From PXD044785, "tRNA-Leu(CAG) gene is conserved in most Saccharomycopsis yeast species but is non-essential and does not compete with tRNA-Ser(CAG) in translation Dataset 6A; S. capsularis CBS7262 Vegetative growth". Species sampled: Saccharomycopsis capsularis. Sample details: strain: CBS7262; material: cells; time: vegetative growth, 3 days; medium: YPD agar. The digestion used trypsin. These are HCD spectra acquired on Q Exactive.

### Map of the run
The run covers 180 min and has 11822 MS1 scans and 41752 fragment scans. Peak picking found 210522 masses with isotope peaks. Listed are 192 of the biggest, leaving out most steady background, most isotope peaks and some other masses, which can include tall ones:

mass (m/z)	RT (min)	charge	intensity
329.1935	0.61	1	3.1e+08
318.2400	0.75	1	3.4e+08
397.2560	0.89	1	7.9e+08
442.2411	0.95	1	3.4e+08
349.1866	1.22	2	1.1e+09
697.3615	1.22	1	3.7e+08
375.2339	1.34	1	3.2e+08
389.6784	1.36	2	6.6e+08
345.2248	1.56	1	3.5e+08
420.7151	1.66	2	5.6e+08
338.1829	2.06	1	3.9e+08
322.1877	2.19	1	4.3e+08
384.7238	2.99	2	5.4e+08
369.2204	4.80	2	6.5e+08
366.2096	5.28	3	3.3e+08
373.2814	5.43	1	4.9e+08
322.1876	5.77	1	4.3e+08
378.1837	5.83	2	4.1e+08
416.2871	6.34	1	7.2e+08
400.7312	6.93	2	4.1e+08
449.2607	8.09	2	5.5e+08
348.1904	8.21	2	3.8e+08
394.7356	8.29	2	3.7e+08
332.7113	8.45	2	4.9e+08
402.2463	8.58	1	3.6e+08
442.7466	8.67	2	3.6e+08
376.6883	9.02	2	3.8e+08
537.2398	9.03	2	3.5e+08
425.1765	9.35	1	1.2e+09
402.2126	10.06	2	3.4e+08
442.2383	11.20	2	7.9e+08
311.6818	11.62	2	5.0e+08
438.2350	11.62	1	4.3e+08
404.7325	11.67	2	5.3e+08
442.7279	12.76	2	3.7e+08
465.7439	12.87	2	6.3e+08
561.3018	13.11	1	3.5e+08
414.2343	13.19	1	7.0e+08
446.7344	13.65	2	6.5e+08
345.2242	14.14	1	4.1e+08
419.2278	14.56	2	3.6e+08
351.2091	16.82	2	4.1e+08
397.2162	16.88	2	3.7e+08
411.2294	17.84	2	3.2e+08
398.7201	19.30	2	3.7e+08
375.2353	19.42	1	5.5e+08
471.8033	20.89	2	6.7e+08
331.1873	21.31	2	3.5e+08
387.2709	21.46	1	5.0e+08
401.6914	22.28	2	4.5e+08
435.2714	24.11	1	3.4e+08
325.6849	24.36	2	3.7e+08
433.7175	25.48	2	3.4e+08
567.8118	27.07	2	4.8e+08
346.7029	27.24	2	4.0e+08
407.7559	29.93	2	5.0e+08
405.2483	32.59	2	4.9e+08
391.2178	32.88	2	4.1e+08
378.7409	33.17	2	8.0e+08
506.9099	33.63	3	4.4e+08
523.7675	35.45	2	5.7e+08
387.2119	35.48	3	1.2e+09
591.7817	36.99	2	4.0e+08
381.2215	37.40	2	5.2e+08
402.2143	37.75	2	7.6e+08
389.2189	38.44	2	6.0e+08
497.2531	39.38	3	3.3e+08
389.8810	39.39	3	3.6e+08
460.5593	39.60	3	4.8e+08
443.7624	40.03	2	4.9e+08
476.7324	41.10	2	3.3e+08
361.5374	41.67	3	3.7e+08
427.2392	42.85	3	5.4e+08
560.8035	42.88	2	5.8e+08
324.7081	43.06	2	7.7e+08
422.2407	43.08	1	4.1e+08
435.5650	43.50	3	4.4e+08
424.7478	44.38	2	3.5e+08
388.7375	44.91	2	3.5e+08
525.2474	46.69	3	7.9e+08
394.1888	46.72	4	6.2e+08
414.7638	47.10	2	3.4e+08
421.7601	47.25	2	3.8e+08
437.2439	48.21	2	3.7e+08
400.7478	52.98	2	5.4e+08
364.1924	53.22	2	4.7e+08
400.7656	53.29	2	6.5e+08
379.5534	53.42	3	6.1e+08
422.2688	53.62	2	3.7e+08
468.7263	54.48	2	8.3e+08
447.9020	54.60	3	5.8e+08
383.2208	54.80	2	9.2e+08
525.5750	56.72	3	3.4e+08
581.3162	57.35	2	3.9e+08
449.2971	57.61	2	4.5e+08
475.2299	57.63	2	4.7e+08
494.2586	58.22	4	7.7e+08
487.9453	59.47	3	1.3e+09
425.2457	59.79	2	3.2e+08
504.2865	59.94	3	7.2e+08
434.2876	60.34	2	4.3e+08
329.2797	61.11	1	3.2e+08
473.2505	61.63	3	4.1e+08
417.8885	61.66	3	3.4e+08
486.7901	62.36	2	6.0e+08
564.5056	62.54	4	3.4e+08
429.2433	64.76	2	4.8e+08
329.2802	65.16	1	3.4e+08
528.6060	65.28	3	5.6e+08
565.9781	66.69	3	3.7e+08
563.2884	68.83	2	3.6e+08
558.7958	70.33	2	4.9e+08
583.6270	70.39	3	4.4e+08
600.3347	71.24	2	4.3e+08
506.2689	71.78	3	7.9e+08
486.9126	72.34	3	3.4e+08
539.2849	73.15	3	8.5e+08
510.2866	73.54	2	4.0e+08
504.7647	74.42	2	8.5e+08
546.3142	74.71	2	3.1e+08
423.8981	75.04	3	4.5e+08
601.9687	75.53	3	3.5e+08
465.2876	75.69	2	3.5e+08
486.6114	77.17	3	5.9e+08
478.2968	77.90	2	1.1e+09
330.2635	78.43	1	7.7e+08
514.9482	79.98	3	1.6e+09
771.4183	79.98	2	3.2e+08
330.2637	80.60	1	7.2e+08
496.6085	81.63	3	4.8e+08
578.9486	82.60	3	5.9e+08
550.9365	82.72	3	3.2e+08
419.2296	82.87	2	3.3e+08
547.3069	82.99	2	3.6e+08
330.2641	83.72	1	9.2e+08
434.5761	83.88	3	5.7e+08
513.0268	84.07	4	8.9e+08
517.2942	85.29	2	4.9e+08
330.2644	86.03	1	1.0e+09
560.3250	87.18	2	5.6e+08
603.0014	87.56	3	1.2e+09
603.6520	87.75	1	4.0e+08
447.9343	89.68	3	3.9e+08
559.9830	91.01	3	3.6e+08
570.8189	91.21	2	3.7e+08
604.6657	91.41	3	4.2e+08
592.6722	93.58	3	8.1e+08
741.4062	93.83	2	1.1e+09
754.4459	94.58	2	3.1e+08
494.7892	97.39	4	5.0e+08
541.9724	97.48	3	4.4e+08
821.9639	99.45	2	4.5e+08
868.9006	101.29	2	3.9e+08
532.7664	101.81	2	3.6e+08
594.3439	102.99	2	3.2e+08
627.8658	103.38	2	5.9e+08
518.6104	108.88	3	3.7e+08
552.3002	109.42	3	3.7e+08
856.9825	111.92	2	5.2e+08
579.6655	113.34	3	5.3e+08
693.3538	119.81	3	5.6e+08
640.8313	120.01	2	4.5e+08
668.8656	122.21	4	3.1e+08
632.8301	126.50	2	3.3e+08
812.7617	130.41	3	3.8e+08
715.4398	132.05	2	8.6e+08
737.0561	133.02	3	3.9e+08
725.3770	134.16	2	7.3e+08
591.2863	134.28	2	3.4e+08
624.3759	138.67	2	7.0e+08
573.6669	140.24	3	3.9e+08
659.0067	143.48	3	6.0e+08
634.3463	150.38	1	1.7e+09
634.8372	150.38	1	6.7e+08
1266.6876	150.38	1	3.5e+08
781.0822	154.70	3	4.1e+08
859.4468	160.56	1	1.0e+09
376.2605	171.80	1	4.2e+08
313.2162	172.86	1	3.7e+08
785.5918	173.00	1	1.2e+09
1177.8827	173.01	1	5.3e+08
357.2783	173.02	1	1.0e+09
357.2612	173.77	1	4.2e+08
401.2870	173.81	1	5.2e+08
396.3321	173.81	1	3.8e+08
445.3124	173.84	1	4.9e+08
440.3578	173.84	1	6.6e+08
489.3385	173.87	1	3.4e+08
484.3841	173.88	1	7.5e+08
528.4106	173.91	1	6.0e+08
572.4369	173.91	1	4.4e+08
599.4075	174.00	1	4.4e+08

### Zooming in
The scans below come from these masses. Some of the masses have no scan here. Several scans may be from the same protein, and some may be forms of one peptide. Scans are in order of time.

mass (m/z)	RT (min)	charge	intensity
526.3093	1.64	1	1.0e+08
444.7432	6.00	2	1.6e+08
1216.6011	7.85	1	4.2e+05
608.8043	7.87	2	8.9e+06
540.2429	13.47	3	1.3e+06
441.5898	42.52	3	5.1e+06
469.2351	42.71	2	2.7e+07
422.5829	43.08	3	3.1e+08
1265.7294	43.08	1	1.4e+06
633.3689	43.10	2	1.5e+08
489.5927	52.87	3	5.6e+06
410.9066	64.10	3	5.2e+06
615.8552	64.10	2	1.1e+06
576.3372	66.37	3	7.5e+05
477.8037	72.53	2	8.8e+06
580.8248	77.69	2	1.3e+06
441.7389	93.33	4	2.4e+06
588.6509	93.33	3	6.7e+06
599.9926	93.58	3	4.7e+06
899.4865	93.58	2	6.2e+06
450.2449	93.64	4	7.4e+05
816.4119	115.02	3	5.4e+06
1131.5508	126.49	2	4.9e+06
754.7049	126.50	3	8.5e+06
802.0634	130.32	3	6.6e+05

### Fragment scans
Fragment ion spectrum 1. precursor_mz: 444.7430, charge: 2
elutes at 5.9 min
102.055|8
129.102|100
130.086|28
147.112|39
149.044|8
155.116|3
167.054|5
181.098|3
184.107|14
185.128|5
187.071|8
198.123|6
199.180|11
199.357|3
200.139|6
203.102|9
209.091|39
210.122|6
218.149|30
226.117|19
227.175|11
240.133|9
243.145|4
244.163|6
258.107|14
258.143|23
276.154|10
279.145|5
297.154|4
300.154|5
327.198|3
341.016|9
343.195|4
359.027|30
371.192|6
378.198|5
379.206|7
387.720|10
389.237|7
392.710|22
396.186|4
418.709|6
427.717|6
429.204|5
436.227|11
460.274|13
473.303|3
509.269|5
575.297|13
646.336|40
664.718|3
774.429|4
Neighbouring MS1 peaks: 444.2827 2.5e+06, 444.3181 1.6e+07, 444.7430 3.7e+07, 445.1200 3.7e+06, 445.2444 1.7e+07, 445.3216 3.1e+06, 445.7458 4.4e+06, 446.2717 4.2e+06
Best match: NKADALEK
Estimated confidence: secure, 99%
Close rivals: none
Annotation: E immonium = 102.055; y1-H2O+ = 129.102; y1-NH3+ = 130.086; y1+ = 147.112; b2-NH3+ = 226.117; b2+ = 243.145; ADA internal = 258.107; y2-H2O+ = 258.143; y2+ = 276.154; y5-H2O++ = 279.145; b3-NH3+ = 297.154; DAL internal = 300.154; ADAL internal = 371.192; y7-NH3++ = 379.206; y7++ = 387.720; y3+ = 389.237; b4+ = 429.204; parent-NH3++ = 436.227; y4+ = 460.274; y5+ = 575.297; y6+ = 646.336; y7+ = 774.429

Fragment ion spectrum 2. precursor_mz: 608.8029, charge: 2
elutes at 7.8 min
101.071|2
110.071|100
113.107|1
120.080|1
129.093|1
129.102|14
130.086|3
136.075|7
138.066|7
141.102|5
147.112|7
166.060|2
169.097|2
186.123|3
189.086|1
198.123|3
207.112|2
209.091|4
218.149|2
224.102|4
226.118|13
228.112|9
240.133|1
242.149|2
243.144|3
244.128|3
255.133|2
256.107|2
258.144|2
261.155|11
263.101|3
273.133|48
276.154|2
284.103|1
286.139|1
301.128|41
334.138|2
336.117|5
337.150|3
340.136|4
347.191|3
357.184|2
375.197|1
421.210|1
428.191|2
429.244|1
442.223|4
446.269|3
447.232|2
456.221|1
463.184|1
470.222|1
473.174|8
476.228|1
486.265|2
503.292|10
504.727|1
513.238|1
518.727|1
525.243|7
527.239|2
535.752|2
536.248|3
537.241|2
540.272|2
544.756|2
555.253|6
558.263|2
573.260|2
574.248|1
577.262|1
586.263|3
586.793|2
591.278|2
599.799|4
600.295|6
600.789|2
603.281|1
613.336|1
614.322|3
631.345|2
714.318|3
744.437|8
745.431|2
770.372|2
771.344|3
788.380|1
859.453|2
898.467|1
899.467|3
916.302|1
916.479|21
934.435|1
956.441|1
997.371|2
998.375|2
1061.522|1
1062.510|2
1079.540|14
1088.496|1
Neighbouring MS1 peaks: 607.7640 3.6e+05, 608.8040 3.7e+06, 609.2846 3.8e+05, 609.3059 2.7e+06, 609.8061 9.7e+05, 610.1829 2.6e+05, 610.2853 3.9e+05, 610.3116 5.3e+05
Best match: HYGDLQGK(cam)NK
Estimated confidence: probable, 90%
Close rivals: none
Annotation: Q immonium = 101.071; H immonium = 110.071; y1-H2O+ = 129.102; y1-NH3+ = 130.086; Y immonium = 136.075; y1+ = 147.112; LQ internal = 242.149; y2-H2O+ = 243.144; y2-NH3+ = 244.128; y2+ = 261.155; a2+ = 273.133; GDL internal = 286.139; b2+ = 301.128; YGD internal = 336.117; b3-H2O+ = 340.136; GK(cam)N internal = 357.184; y3-NH3+ = 429.244; y3+ = 446.269; b8-NH3++ = 470.222; b4+ = 473.174; y4-NH3+ = 486.265; y4+ = 503.292; b9-NH3++ = 527.239; b9++ = 535.752; y9++ = 540.272; a5+ = 558.263; b5+ = 586.263; parent-H2O++ = 599.799; parent-NH3++ = 600.295; y5-NH3+ = 614.322; y5+ = 631.345; b6+ = 714.318; y6+ = 744.437; b7+ = 771.344; y7+ = 859.453; y8-H2O+ = 898.467; y8-NH3+ = 899.467; y8+ = 916.479; b8+ = 956.441; y9-H2O+ = 1061.522; y9-NH3+ = 1062.510; y9+ = 1079.540

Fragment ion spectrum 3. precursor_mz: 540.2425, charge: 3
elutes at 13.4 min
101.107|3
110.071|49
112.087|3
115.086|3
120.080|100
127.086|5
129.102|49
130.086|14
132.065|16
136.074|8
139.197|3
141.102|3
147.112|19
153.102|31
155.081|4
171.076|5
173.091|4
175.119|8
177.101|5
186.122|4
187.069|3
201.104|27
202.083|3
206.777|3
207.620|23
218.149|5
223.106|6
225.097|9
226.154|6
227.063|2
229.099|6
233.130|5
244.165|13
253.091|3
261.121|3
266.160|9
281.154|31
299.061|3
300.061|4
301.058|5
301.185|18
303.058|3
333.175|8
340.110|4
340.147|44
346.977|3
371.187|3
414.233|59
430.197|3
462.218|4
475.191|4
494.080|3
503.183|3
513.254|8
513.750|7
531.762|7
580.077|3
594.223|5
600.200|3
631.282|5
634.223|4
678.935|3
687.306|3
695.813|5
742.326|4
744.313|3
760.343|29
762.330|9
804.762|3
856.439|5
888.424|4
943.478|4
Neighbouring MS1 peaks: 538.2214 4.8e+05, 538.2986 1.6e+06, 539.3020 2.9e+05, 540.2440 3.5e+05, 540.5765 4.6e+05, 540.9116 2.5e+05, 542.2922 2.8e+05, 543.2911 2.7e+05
Best match: (+26)-AMSYDHKPSNEGEK
Estimated confidence: uncertain, 40%
Close rivals: none
Annotation: K immonium = 101.107; H immonium = 110.071; y1-H2O+ = 129.102; y1-NH3+ = 130.086; Y immonium = 136.074; y1+ = 147.112; a2+ = 201.104; b2+ = 229.099; y3+ = 333.175; y4+ = 462.218; SYDH internal = 503.183; y9++ = 513.254; b5+ = 594.223; y12-NH3++ = 687.306; y12++ = 695.813; y7+ = 760.343

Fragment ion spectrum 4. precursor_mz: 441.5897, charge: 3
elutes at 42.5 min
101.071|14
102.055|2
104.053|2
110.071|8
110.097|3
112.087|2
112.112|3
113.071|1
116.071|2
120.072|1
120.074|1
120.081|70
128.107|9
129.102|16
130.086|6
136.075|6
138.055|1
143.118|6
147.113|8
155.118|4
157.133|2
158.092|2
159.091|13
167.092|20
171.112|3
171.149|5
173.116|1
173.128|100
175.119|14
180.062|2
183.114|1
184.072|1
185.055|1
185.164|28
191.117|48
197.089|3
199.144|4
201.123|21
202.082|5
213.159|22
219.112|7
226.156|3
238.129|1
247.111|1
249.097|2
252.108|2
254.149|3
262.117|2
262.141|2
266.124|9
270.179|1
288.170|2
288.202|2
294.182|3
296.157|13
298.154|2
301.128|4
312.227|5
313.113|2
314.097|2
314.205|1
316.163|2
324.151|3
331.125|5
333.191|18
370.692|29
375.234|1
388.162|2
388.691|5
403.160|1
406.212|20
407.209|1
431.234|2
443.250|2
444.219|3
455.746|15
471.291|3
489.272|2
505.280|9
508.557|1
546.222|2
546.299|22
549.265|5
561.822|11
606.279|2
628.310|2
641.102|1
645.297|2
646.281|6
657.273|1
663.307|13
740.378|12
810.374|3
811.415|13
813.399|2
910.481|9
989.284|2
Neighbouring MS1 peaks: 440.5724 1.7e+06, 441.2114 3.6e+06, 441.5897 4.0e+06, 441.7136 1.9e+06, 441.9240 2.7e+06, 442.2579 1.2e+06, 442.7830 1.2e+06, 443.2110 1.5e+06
Best match: TVLVVAH(cam)GNSLR
Estimated confidence: probable, 90%
Close rivals: none
Annotation: H immonium = 110.071; R-NH3 immonium = 112.087; y1-NH3+ = 158.092; a2+ = 173.128; y1+ = 175.119; b2-H2O+ = 183.114; b2+ = 201.123; VVA internal = 270.179; y2+ = 288.202; VLV internal = 312.227; b3+ = 314.205; y6++ = 370.692; y3+ = 375.234; y7++ = 406.212; y8++ = 455.746; y4+ = 489.272; y9++ = 505.280; y5+ = 546.299; y10++ = 561.822; y6+ = 740.378; y7+ = 811.415; y8+ = 910.481

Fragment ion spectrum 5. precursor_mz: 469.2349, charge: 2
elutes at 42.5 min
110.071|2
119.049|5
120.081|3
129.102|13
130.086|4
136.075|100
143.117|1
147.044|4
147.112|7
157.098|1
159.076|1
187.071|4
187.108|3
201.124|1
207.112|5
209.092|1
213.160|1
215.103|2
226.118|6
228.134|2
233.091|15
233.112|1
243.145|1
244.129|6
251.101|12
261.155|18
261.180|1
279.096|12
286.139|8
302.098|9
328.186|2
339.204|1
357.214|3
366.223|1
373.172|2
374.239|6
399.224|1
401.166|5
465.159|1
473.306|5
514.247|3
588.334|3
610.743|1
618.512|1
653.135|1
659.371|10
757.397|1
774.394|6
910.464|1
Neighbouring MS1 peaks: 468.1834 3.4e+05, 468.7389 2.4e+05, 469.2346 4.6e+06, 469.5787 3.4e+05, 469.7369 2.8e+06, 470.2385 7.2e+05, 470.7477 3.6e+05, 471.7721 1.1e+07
Best match: YDADVLNK
Estimated confidence: secure, 99%
Close rivals: none
Annotation: y1-H2O+ = 129.102; y1-NH3+ = 130.086; Y immonium = 136.075; y1+ = 147.112; DA-CO internal = 159.076; DA internal = 187.071; DV-CO internal = 187.108; VL internal = 213.160; DV internal = 215.103; LN internal = 228.134; y2-H2O+ = 243.145; y2-NH3+ = 244.129; a2+ = 251.101; y2+ = 261.155; b2+ = 279.096; ADV internal = 286.139; DAD internal = 302.098; DVL internal = 328.186; y3-NH3+ = 357.214; y3+ = 374.239; ADVL internal = 399.224; DADV internal = 401.166; b4+ = 465.159; y4+ = 473.306; y5+ = 588.334; y6+ = 659.371; y7+ = 774.394

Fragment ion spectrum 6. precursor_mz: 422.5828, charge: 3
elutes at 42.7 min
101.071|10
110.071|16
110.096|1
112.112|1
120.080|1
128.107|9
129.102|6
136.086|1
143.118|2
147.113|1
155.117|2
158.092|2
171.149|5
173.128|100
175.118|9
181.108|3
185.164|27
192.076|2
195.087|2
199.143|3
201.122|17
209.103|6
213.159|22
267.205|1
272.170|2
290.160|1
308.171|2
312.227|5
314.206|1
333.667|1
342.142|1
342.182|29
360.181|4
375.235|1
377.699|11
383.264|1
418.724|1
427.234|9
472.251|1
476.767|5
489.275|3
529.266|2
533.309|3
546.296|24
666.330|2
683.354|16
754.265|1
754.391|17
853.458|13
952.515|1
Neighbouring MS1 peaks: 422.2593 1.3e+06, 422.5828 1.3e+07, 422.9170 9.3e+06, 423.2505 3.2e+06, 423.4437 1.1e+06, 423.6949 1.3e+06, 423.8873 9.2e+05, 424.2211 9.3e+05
Against scan 4, the neutral mass is about 57.02 Da lighter. The peaks in common include scan 4's b2+, b3+, y1+, y3+, y4+ and y5+. Moved by the same mass, divided by the ion's charge: scan 4's y6+ to 683.354, y6++ to 342.182, y7+ to 754.391, y7++ to 377.699, y8+ to 853.458.
Best match: TVLVVAHGNSLR
Estimated confidence: secure, 99%
Close rivals: none
Annotation: H immonium = 110.071; y1-NH3+ = 158.092; VV-CO internal = 171.149; a2+ = 173.128; y1+ = 175.118; AH-CO internal = 181.108; VL-CO internal = 185.164; HG internal = 195.087; VV internal = 199.143; b2+ = 201.122; AH internal = 209.103; VL internal = 213.159; VAH internal = 308.171; VLV internal = 312.227; b3+ = 314.206; y6-NH3++ = 333.667; y6++ = 342.182; y3+ = 375.235; y7++ = 377.699; LVVA internal = 383.264; y8-NH3++ = 418.724; y8++ = 427.234; y4-NH3+ = 472.251; y9++ = 476.767; y4+ = 489.275; y5-NH3+ = 529.266; y10++ = 533.309; y5+ = 546.296; y6-NH3+ = 666.330; y6+ = 683.354; y7+ = 754.391; y8+ = 853.458

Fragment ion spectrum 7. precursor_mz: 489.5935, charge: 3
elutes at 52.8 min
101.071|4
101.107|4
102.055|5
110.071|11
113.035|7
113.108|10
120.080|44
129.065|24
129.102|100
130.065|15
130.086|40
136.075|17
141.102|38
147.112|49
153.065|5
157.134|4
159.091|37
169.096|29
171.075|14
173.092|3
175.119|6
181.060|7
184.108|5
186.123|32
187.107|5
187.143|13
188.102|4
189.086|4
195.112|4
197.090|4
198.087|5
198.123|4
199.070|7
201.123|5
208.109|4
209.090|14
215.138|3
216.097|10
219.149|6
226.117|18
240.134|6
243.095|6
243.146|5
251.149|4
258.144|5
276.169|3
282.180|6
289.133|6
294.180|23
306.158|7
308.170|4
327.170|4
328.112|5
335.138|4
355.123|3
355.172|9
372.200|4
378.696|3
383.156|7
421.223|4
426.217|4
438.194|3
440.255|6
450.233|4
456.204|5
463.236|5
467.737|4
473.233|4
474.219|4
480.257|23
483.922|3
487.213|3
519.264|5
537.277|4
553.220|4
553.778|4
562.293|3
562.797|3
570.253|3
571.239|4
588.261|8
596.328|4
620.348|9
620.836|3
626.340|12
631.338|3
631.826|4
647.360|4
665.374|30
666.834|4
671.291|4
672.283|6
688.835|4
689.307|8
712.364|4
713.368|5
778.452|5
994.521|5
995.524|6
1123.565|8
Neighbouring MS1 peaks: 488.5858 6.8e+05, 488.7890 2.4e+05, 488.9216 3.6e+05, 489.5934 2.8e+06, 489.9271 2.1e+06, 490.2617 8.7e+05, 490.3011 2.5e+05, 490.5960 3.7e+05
Best match: TNKEDTIK(cam)WFK
Estimated confidence: favoured, 75%
Close rivals: none
Annotation: K immonium = 101.107; E immonium = 102.055; F immonium = 120.080; y1-H2O+ = 129.102; y1-NH3+ = 130.086; y1+ = 147.112; W immonium = 159.091; a2+ = 188.102; b2-H2O+ = 198.087; b2-NH3+ = 199.070; b2+ = 216.097; y2-H2O+ = 276.169; y2+ = 294.180; y6++ = 440.255; b4-NH3+ = 456.204; y3-NH3+ = 463.236; b4+ = 473.233; KEDT internal = 474.219; y3+ = 480.257; NKED internal = 487.213; y8-NH3++ = 553.778; y8++ = 562.293; y8++ iso1 = 562.797; b5-H2O+ = 570.253; b5-NH3+ = 571.239; b5+ = 588.261; y9++ = 626.340; y4-H2O+ = 647.360; y4+ = 665.374; b6-H2O+ = 671.291; b6-NH3+ = 672.283; b6+ = 689.307; y5+ = 778.452; y7+ = 994.521; y7+ iso1 = 995.524; y8+ = 1123.565

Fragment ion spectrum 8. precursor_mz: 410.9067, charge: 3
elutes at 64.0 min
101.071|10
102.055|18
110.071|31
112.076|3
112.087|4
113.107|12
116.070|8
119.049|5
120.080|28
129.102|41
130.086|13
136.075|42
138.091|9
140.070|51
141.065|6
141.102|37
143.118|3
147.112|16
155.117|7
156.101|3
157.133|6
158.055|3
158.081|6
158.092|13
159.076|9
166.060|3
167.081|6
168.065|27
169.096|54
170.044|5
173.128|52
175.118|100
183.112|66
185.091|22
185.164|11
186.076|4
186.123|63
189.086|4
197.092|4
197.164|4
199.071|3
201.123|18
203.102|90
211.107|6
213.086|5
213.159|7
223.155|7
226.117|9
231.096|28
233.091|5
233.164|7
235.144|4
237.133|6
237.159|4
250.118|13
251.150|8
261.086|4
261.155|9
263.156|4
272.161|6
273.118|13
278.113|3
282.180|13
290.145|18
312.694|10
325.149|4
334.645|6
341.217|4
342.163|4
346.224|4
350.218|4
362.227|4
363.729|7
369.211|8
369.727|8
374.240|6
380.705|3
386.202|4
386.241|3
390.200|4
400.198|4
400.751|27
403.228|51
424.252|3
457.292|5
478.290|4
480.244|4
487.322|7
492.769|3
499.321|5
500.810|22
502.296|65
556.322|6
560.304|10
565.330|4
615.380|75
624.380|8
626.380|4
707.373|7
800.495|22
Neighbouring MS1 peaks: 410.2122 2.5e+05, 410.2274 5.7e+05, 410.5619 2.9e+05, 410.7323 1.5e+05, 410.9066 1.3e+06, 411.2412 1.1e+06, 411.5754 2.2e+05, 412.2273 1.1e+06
Best match: TESLK(cam)LVIDR
Estimated confidence: probable, 90%
Close rivals: none
Annotation: E immonium = 102.055; R-NH3 immonium = 112.087; y1-NH3+ = 158.092; y1+ = 175.118; a2+ = 203.102; b2-H2O+ = 213.086; b2+ = 231.096; y2-NH3+ = 273.118; y2+ = 290.145; y3-NH3+ = 386.202; SLK(cam) internal = 386.241; y6++ = 400.751; y3+ = 403.228; y7++ = 457.292; SLK(cam)L internal = 499.321; y8++ = 500.810; y4+ = 502.296; y9-H2O++ = 556.322; y9++ = 565.330; y5+ = 615.380; y6+ = 800.495

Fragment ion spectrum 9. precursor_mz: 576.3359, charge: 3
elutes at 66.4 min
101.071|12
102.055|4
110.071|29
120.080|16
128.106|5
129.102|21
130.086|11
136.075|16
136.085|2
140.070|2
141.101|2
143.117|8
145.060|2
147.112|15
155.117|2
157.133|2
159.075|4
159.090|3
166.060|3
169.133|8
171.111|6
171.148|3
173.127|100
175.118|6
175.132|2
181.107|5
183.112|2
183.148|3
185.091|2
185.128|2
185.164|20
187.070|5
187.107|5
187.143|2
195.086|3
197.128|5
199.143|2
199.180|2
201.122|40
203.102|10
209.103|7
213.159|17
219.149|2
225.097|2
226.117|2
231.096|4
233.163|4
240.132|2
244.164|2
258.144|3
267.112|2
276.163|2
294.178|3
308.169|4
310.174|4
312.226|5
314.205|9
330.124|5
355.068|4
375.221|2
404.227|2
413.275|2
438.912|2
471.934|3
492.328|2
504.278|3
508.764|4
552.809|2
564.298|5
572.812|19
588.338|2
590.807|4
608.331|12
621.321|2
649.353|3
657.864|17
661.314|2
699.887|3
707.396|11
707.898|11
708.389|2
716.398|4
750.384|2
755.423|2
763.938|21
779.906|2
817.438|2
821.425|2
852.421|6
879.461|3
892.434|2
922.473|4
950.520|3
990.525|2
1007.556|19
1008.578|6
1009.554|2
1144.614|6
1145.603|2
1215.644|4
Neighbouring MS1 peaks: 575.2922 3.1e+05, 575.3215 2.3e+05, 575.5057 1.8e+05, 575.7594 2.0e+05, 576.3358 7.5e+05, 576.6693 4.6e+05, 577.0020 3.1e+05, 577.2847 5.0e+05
Relative to scan 4, this peptide measures about 404.24 Da heavier. Shared peaks include that scan's b2+ and b3+. Shifted by that mass, divided by the ion's charge: scan 4's y6+ to 1144.614 (y10+ here), y6++ to 572.812 (y10++ here), y7+ to 1215.644 (y11+ here), y7++ to 608.331 (y11++ here), y8++ to 657.864 (y12++ here).
Best match: TVLVVAHGNSLRGLYK
Estimated confidence: secure, 99%
Close rivals: none
Annotation: H immonium = 110.071; y1-H2O+ = 129.102; y1-NH3+ = 130.086; Y immonium = 136.075; VA-CO internal = 143.117; y1+ = 147.112; VA internal = 171.111; VV-CO internal = 171.148; a2+ = 173.127; AH-CO internal = 181.107; b2-H2O+ = 183.112; VL-CO internal = 185.164; HG internal = 195.086; VV internal = 199.143; b2+ = 201.122; AH internal = 209.103; VL internal = 213.159; VAH internal = 308.169; y2+ = 310.174; VLV internal = 312.226; b3+ = 314.205; b4+ = 413.275; y13+++ = 471.934; y9++ = 504.278; y10-NH3++ = 564.298; y10++ = 572.812; y11++ = 608.331; y12-NH3++ = 649.353; y12++ = 657.864; y13++ = 707.396; y13++ iso1 = 707.898; y14-NH3++ = 755.423; y14++ = 763.938; y9-NH3+ = 990.525; y9+ = 1007.556; y10+ = 1144.614; y11+ = 1215.644

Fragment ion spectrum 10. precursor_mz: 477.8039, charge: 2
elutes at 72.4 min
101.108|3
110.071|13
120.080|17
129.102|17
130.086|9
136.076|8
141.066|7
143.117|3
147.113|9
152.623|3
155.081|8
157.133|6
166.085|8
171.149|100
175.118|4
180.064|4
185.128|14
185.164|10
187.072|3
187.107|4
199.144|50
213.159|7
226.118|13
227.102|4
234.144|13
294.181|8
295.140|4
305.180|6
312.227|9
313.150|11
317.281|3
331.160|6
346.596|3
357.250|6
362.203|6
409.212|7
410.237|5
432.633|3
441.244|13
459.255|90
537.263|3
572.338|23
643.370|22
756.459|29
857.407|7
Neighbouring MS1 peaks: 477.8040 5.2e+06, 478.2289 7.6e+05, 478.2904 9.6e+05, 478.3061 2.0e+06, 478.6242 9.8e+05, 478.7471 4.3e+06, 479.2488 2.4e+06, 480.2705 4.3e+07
Best match: VVLALPGASK
Estimated confidence: secure, 99%
Close rivals: none
Annotation: K immonium = 101.108; y1-H2O+ = 129.102; y1-NH3+ = 130.086; y1+ = 147.113; PG internal = 155.081; LA-CO internal = 157.133; a2+ = 171.149; LA internal = 185.128; VL-CO internal = 185.164; b2+ = 199.144; VL internal = 213.159; PGA internal = 226.118; y2+ = 234.144; y3+ = 305.180; b3+ = 312.227; PGAS internal = 313.150; y4+ = 362.203; y5-H2O+ = 441.244; y5+ = 459.255; y6+ = 572.338; y7+ = 643.370; y8+ = 756.459

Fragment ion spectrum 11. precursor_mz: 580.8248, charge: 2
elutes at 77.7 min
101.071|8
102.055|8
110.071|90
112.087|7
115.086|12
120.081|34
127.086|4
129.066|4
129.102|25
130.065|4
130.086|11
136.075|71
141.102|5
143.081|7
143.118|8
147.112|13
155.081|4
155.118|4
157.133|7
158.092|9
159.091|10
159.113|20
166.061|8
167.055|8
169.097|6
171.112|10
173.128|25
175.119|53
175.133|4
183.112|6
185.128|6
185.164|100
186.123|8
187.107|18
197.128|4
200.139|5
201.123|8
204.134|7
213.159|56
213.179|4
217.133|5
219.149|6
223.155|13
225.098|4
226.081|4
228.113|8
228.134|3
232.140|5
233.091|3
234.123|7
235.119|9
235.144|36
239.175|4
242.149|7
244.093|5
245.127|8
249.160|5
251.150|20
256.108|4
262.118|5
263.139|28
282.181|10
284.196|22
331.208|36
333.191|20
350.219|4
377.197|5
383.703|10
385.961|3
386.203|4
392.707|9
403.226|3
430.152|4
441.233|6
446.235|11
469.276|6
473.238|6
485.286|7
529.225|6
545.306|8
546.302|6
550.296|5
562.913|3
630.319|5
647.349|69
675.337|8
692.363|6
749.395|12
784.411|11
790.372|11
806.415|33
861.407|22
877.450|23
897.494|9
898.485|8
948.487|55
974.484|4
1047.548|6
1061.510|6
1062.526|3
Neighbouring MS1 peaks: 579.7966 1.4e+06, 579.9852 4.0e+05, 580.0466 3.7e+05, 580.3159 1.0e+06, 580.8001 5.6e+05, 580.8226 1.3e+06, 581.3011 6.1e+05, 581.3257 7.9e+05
Best match: IVAAGGFVDVGR
Estimated confidence: secure, 99%
Close rivals: none
Annotation: R-NH3 immonium = 112.087; F immonium = 120.081; y1-NH3+ = 158.092; y1+ = 175.119; a2+ = 185.164; b2+ = 213.159; y2+ = 232.140; VAA internal = 242.149; GGF internal = 262.118; b3+ = 284.196; y3+ = 331.208; y4+ = 446.235; b6+ = 469.276; y5+ = 545.306; y7+ = 749.395; y8+ = 806.415; y9+ = 877.450; y10+ = 948.487; y11+ = 1047.548

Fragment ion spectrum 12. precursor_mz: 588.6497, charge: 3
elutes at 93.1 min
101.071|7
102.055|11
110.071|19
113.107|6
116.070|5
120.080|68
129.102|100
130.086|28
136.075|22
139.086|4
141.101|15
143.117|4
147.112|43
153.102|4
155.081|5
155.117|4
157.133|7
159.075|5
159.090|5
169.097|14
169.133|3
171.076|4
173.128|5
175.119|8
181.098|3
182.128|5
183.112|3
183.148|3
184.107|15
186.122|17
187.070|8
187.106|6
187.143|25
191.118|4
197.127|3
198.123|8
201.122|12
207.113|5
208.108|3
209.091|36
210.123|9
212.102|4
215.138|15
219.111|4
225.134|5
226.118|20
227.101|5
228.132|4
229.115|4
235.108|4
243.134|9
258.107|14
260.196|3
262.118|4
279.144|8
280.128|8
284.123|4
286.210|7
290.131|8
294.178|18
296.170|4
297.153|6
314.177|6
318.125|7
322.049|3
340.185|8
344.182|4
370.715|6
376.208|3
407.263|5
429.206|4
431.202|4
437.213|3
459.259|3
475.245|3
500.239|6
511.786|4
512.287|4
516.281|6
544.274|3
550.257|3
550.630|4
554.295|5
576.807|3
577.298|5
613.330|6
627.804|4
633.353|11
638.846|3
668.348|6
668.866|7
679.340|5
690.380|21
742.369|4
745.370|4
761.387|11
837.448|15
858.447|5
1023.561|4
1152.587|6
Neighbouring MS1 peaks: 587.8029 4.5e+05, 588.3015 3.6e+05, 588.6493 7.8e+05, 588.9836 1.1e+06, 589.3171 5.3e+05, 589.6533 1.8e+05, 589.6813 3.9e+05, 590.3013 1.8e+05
Best match: NKADALEK(cam)FGPELFK
Estimated confidence: probable, 90%
Close rivals: none
Annotation: E immonium = 102.055; F immonium = 120.080; y1-H2O+ = 129.102; y1-NH3+ = 130.086; y1+ = 147.112; b2-H2O+ = 225.134; b2-NH3+ = 226.118; ADA internal = 258.107; GPE internal = 284.123; y2+ = 294.178; b3-H2O+ = 296.170; b3-NH3+ = 297.153; b3+ = 314.177; PEL internal = 340.185; y3+ = 407.263; b4+ = 429.206; b5+ = 500.239; y8++ = 511.786; y8++ iso1 = 512.287; y14+++ = 550.630; b6+ = 613.330; y5+ = 633.353; b12++ = 679.340; y6+ = 690.380; b7+ = 742.369; y13++ = 761.387; y7+ = 837.448

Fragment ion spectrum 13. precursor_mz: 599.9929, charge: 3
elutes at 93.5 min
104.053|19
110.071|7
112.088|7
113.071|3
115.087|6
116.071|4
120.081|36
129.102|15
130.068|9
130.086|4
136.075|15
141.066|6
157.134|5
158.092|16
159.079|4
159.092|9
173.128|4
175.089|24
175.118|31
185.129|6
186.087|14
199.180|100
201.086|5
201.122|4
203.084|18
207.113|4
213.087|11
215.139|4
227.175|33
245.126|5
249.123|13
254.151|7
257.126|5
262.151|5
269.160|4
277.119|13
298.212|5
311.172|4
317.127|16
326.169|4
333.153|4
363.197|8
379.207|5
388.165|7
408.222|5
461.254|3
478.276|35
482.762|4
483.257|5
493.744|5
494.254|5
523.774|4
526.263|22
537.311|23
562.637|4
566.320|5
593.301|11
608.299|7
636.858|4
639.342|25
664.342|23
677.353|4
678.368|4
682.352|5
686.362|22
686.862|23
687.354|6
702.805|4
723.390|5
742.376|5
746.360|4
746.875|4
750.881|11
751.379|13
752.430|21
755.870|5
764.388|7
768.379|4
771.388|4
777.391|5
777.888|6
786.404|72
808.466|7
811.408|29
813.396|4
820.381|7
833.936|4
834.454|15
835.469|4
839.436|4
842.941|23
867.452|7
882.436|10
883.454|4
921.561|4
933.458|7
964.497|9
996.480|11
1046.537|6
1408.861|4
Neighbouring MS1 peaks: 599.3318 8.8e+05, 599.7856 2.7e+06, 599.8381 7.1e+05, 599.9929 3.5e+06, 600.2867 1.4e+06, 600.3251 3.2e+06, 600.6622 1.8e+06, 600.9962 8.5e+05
Best match: LLAESGIKPDILFTSR with a potassium ion in place of a proton (+37.956 Da) (unlocalised)
Estimated confidence: probable, 90%
Close rivals: none
Annotation: R-NH3 immonium = 112.088; F immonium = 120.081; y1-NH3+ = 158.092; y1+ = 175.118; a2+ = 199.180; b2+ = 227.175; y2-NH3+ = 245.126; y2+ = 262.151; b3+ = 298.212; y3+ = 363.197; y8++ = 493.744; y12-H2O++ = 677.353; y12++ = 686.362; y12++ iso1 = 686.862; y13-NH3++ = 742.376; y13++ = 750.881; y13++ iso1 = 751.379; y14-H2O++ = 777.391; y14-NH3++ = 777.888; y14++ = 786.404; y15-H2O++ = 833.936; y15++ = 842.941

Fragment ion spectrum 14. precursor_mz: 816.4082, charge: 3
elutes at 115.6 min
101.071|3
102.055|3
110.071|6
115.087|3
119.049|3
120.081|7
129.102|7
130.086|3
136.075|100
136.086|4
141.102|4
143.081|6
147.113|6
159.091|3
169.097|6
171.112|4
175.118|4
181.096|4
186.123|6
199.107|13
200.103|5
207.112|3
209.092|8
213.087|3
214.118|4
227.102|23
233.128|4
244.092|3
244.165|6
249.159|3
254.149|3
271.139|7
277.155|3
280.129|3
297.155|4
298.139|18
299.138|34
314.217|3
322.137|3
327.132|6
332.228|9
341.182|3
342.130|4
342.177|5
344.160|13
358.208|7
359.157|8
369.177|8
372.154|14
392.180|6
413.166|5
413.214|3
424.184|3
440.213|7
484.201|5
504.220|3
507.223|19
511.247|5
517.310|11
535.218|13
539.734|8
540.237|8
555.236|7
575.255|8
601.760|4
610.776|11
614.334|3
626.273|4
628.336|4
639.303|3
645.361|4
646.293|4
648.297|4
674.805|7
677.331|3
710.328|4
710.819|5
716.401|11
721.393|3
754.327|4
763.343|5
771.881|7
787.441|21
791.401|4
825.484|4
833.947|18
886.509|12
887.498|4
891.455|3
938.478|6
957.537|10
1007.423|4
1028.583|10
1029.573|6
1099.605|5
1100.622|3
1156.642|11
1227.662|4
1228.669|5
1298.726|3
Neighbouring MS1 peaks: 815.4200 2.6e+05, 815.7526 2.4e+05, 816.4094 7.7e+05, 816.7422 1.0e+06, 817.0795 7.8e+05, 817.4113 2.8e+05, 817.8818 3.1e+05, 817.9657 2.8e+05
Best match: EPYYLDPEAAAAGAAAVAAQGQK(cam)K
Estimated confidence: probable, 90%
Close rivals: none
Annotation: Q immonium = 101.071; a1+ = 102.055; AA-CO internal = 115.087; y1-H2O+ = 129.102; y1-NH3+ = 130.086; Y immonium = 136.075; AA internal = 143.081; y1+ = 147.113; AV internal = 171.112; a2+ = 199.107; AQ internal = 200.103; b2-H2O+ = 209.092; DP internal = 213.087; AAA internal = 214.118; b2+ = 227.102; YL-CO internal = 249.159; AAQ internal = 271.139; YL internal = 277.155; PEA-H2O internal = 280.129; PEA internal = 298.139; YY-CO internal = 299.138; y2-H2O+ = 314.217; YY internal = 327.132; y2+ = 332.228; DPE internal = 342.130; PEAA internal = 369.177; b3-H2O+ = 372.154; YLD internal = 392.180; DPEA internal = 413.166; PYY internal = 424.184; YYL internal = 440.213; PEAAAA internal = 511.247; y4+ = 517.310; b4-H2O+ = 535.218; y13++ = 614.334; y5-NH3+ = 628.336; y5+ = 645.361; b5-H2O+ = 648.297; y6+ = 716.401; b6-H2O+ = 763.343; y7+ = 787.441; y18++ = 833.947; y8+ = 886.509; y19++ = 891.455; y9+ = 957.537; b8+ = 1007.423; y10+ = 1028.583; y11+ = 1099.605; y12+ = 1156.642; y13+ = 1227.662; y13+ iso1 = 1228.669; y14+ = 1298.726

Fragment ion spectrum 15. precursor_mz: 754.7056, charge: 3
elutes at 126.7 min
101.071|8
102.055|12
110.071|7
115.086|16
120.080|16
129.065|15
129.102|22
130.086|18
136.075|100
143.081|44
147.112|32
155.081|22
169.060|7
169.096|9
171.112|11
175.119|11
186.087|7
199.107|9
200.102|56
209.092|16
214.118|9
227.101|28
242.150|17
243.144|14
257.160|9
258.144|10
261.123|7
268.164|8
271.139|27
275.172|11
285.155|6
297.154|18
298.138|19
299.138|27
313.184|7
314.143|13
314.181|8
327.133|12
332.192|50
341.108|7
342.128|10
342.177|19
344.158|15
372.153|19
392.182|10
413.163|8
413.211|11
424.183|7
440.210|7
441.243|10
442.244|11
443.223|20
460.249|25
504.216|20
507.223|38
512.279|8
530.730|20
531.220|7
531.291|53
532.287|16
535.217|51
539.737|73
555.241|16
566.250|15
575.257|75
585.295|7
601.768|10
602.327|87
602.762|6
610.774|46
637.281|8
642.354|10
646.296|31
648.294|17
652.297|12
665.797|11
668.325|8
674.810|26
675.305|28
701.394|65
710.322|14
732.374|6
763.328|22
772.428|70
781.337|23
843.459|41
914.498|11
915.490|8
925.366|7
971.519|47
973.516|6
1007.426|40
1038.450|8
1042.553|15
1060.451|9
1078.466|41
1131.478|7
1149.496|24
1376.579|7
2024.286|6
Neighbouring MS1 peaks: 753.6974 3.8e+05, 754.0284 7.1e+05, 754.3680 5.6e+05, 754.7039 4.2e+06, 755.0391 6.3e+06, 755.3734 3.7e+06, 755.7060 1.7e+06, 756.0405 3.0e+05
Against scan 14, this peptide measures about 185.11 Da lighter. Shared peaks include that scan's b2+, b8+ and y1+. Shifted by that mass: scan 14's y5+ to 460.249 (y4+ here), y6+ to 531.291 (y5+ here), y7+ to 602.327 (y6+ here), y8+ to 701.394 (y7+ here), y9+ to 772.428 (y8+ here).
Best match: EPYYLDPEAAAAGAAAVAAQGQK
Estimated confidence: secure, 99%
Close rivals: none
Annotation: Q immonium = 101.071; a1+ = 102.055; AA-CO internal = 115.086; AG internal = 129.065; y1-H2O+ = 129.102; y1-NH3+ = 130.086; Y immonium = 136.075; AA internal = 143.081; y1+ = 147.112; AV internal = 171.112; QG internal = 186.087; a2+ = 199.107; AQ internal = 200.102; b2-H2O+ = 209.092; AAA internal = 214.118; b2+ = 227.101; AAV internal = 242.150; y2-H2O+ = 257.160; y2-NH3+ = 258.144; PY internal = 261.123; AAQ internal = 271.139; y2+ = 275.172; AAAA internal = 285.155; PEA internal = 298.138; YY-CO internal = 299.138; AAAV internal = 313.184; QGQ internal = 314.143; y3-H2O+ = 314.181; YY internal = 327.133; y3+ = 332.192; DPE internal = 342.128; b3-H2O+ = 372.153; YLD internal = 392.182; DPEA internal = 413.163; PYY internal = 424.183; PEAAA internal = 440.210; y4-NH3+ = 443.223; y4+ = 460.249; y5+ = 531.291; b4-H2O+ = 535.217; YYLD internal = 555.241; y6-NH3+ = 585.295; y6+ = 602.327; b5-H2O+ = 648.294; PYYLD internal = 652.297; y7+ = 701.394; y17-H2O++ = 732.374; b6-H2O+ = 763.328; y8+ = 772.428; b6+ = 781.337; y9+ = 843.459; y10+ = 914.498; y11+ = 971.519; b8+ = 1007.426; y12+ = 1042.553; b9-H2O+ = 1060.451; b9+ = 1078.466; b10-H2O+ = 1131.478; b10+ = 1149.496

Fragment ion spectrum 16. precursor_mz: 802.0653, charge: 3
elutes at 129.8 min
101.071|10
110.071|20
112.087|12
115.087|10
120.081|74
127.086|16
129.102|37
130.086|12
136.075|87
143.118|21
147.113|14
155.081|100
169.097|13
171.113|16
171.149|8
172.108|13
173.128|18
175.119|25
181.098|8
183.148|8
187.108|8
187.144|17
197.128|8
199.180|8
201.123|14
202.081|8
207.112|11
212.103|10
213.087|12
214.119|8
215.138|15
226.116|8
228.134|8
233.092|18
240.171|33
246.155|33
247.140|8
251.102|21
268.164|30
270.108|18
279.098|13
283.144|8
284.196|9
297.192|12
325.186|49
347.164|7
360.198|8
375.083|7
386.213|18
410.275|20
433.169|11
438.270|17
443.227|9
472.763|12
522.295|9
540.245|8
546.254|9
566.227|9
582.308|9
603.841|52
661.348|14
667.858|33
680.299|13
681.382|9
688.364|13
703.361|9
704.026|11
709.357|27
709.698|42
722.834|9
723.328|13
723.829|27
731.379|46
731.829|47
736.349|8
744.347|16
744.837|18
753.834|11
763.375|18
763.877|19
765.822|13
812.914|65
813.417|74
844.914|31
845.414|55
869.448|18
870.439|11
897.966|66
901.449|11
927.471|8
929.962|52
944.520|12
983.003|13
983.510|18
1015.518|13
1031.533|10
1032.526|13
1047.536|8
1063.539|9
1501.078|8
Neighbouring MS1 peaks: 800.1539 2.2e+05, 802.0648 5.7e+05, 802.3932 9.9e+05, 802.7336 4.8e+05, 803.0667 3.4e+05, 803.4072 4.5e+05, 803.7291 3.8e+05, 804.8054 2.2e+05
Best match: YDPGIGIYGM(ox)DFYVVVGRPGGR
Estimated confidence: probable, 90%
Close rivals: none
Annotation: R-NH3 immonium = 112.087; F immonium = 120.081; Y immonium = 136.075; y1+ = 175.119; PGG internal = 212.103; GIG internal = 228.134; a2+ = 251.102; PGI internal = 268.164; DPG internal = 270.108; b2+ = 279.098; IGI internal = 284.196; PGIG internal = 325.186; y4+ = 386.213; b4+ = 433.169; PGIGI internal = 438.270; b5+ = 546.254; y6-NH3+ = 582.308; y11++ = 603.841; y12++ = 661.348; y7-NH3+ = 681.382; y14-CH4SO++ = 731.379; y14++ = 763.375; y14++ iso1 = 763.877; y15-CH4SO++ = 812.914; y15-CH4SO++ iso1 = 813.417; y15++ = 844.914; y15++ iso1 = 845.414; y16-CH4SO++ = 869.448; y17-CH4SO++ = 897.966; y16++ = 901.449; y17++ = 929.962; y20++ = 1063.539

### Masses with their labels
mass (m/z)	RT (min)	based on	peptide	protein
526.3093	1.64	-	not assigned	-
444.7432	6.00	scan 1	NKADALEK	phosphoglycerate mutase (2,3-diphosphoglycerate-dependent) (A0AAV5QM16)
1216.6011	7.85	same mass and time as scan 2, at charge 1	HYGDLQGK(cam)NK	phosphoglycerate mutase (2,3-diphosphoglycerate-dependent) (A0AAV5QM16)
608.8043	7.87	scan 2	HYGDLQGK(cam)NK	phosphoglycerate mutase (2,3-diphosphoglycerate-dependent) (A0AAV5QM16)
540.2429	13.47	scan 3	(+26)-AMSYDHKPSNEGEK (only a guess)	protein-serine/threonine phosphatase (A0AAV5QN60), if the peptide is right
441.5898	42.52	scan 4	TVLVVAH(cam)GNSLR	phosphoglycerate mutase (2,3-diphosphoglycerate-dependent) (A0AAV5QM16)
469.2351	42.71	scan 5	YDADVLNK	Ribosomal 60S subunit protein L11B (A0AAV5QGG4)
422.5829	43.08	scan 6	TVLVVAHGNSLR	phosphoglycerate mutase (2,3-diphosphoglycerate-dependent) (A0AAV5QM16)
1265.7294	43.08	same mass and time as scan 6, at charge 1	TVLVVAHGNSLR	phosphoglycerate mutase (2,3-diphosphoglycerate-dependent) (A0AAV5QM16)
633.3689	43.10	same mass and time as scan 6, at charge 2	TVLVVAHGNSLR	phosphoglycerate mutase (2,3-diphosphoglycerate-dependent) (A0AAV5QM16)
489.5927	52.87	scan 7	TNKEDTIK(cam)WFK (uncertain)	Ribosomal 60S subunit protein L11B (A0AAV5QGG4), if the peptide is right
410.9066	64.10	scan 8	TESLK(cam)LVIDR	phosphoglycerate mutase (2,3-diphosphoglycerate-dependent) (A0AAV5QM16)
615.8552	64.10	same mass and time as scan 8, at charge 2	TESLK(cam)LVIDR	phosphoglycerate mutase (2,3-diphosphoglycerate-dependent) (A0AAV5QM16)
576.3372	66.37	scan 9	TVLVVAHGNSLRGLYK	phosphoglycerate mutase (2,3-diphosphoglycerate-dependent) (A0AAV5QM16)
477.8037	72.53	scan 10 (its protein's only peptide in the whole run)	VVLALPGASK	Heat shock protein (A0AAV5QPV1) (rests on one peptide)
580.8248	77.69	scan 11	IVAAGGFVDVGR	protein-serine/threonine phosphatase (A0AAV5QN60)
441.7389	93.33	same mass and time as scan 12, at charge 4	NKADALEK(cam)FGPELFK	phosphoglycerate mutase (2,3-diphosphoglycerate-dependent) (A0AAV5QM16)
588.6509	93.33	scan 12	NKADALEK(cam)FGPELFK	phosphoglycerate mutase (2,3-diphosphoglycerate-dependent) (A0AAV5QM16)
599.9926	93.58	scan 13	LLAESGIKPDILFTSR + a potassium ion in place of a proton (+37.956 Da) (site open)	phosphoglycerate mutase (2,3-diphosphoglycerate-dependent) (A0AAV5QM16)
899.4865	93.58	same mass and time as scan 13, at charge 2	LLAESGIKPDILFTSR, carrying a potassium ion in place of a proton (+37.956 Da) at an undetermined site	phosphoglycerate mutase (2,3-diphosphoglycerate-dependent) (A0AAV5QM16)
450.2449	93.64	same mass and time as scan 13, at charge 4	LLAESGIKPDILFTSR, carrying a potassium ion in place of a proton (+37.956 Da) at an undetermined site	phosphoglycerate mutase (2,3-diphosphoglycerate-dependent) (A0AAV5QM16)
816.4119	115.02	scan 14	EPYYLDPEAAAAGAAAVAAQGQK(cam)K	phosphoglycerate mutase (2,3-diphosphoglycerate-dependent) (A0AAV5QM16)
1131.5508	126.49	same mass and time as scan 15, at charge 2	EPYYLDPEAAAAGAAAVAAQGQK	phosphoglycerate mutase (2,3-diphosphoglycerate-dependent) (A0AAV5QM16)
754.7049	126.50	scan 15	EPYYLDPEAAAAGAAAVAAQGQK	phosphoglycerate mutase (2,3-diphosphoglycerate-dependent) (A0AAV5QM16)
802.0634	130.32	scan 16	YDPGIGIYGM(ox)DFYVVVGRPGGR	Ribosomal 60S subunit protein L11B (A0AAV5QGG4)

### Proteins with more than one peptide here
- Scans 1, 2, 4, 6, 8, 9, 12, 13, 14 and 15: 9 peptides of phosphoglycerate mutase (2,3-diphosphoglycerate-dependent) (DASC09_027150, A0AAV5QM16, Saccharomycopsis crataegensis). These scans cover residues 43-58, 90-112, 150-159, 177-192 and 226-249 of its 249 residues.
- Scans 5 and 16: 2 peptides of Ribosomal 60S subunit protein L11B (DASC09_010790, A0AAV5QGG4, Saccharomycopsis crataegensis). These scans cover residues 134-155 and 185-192 of its 193 residues. Scan 7 may belong here too.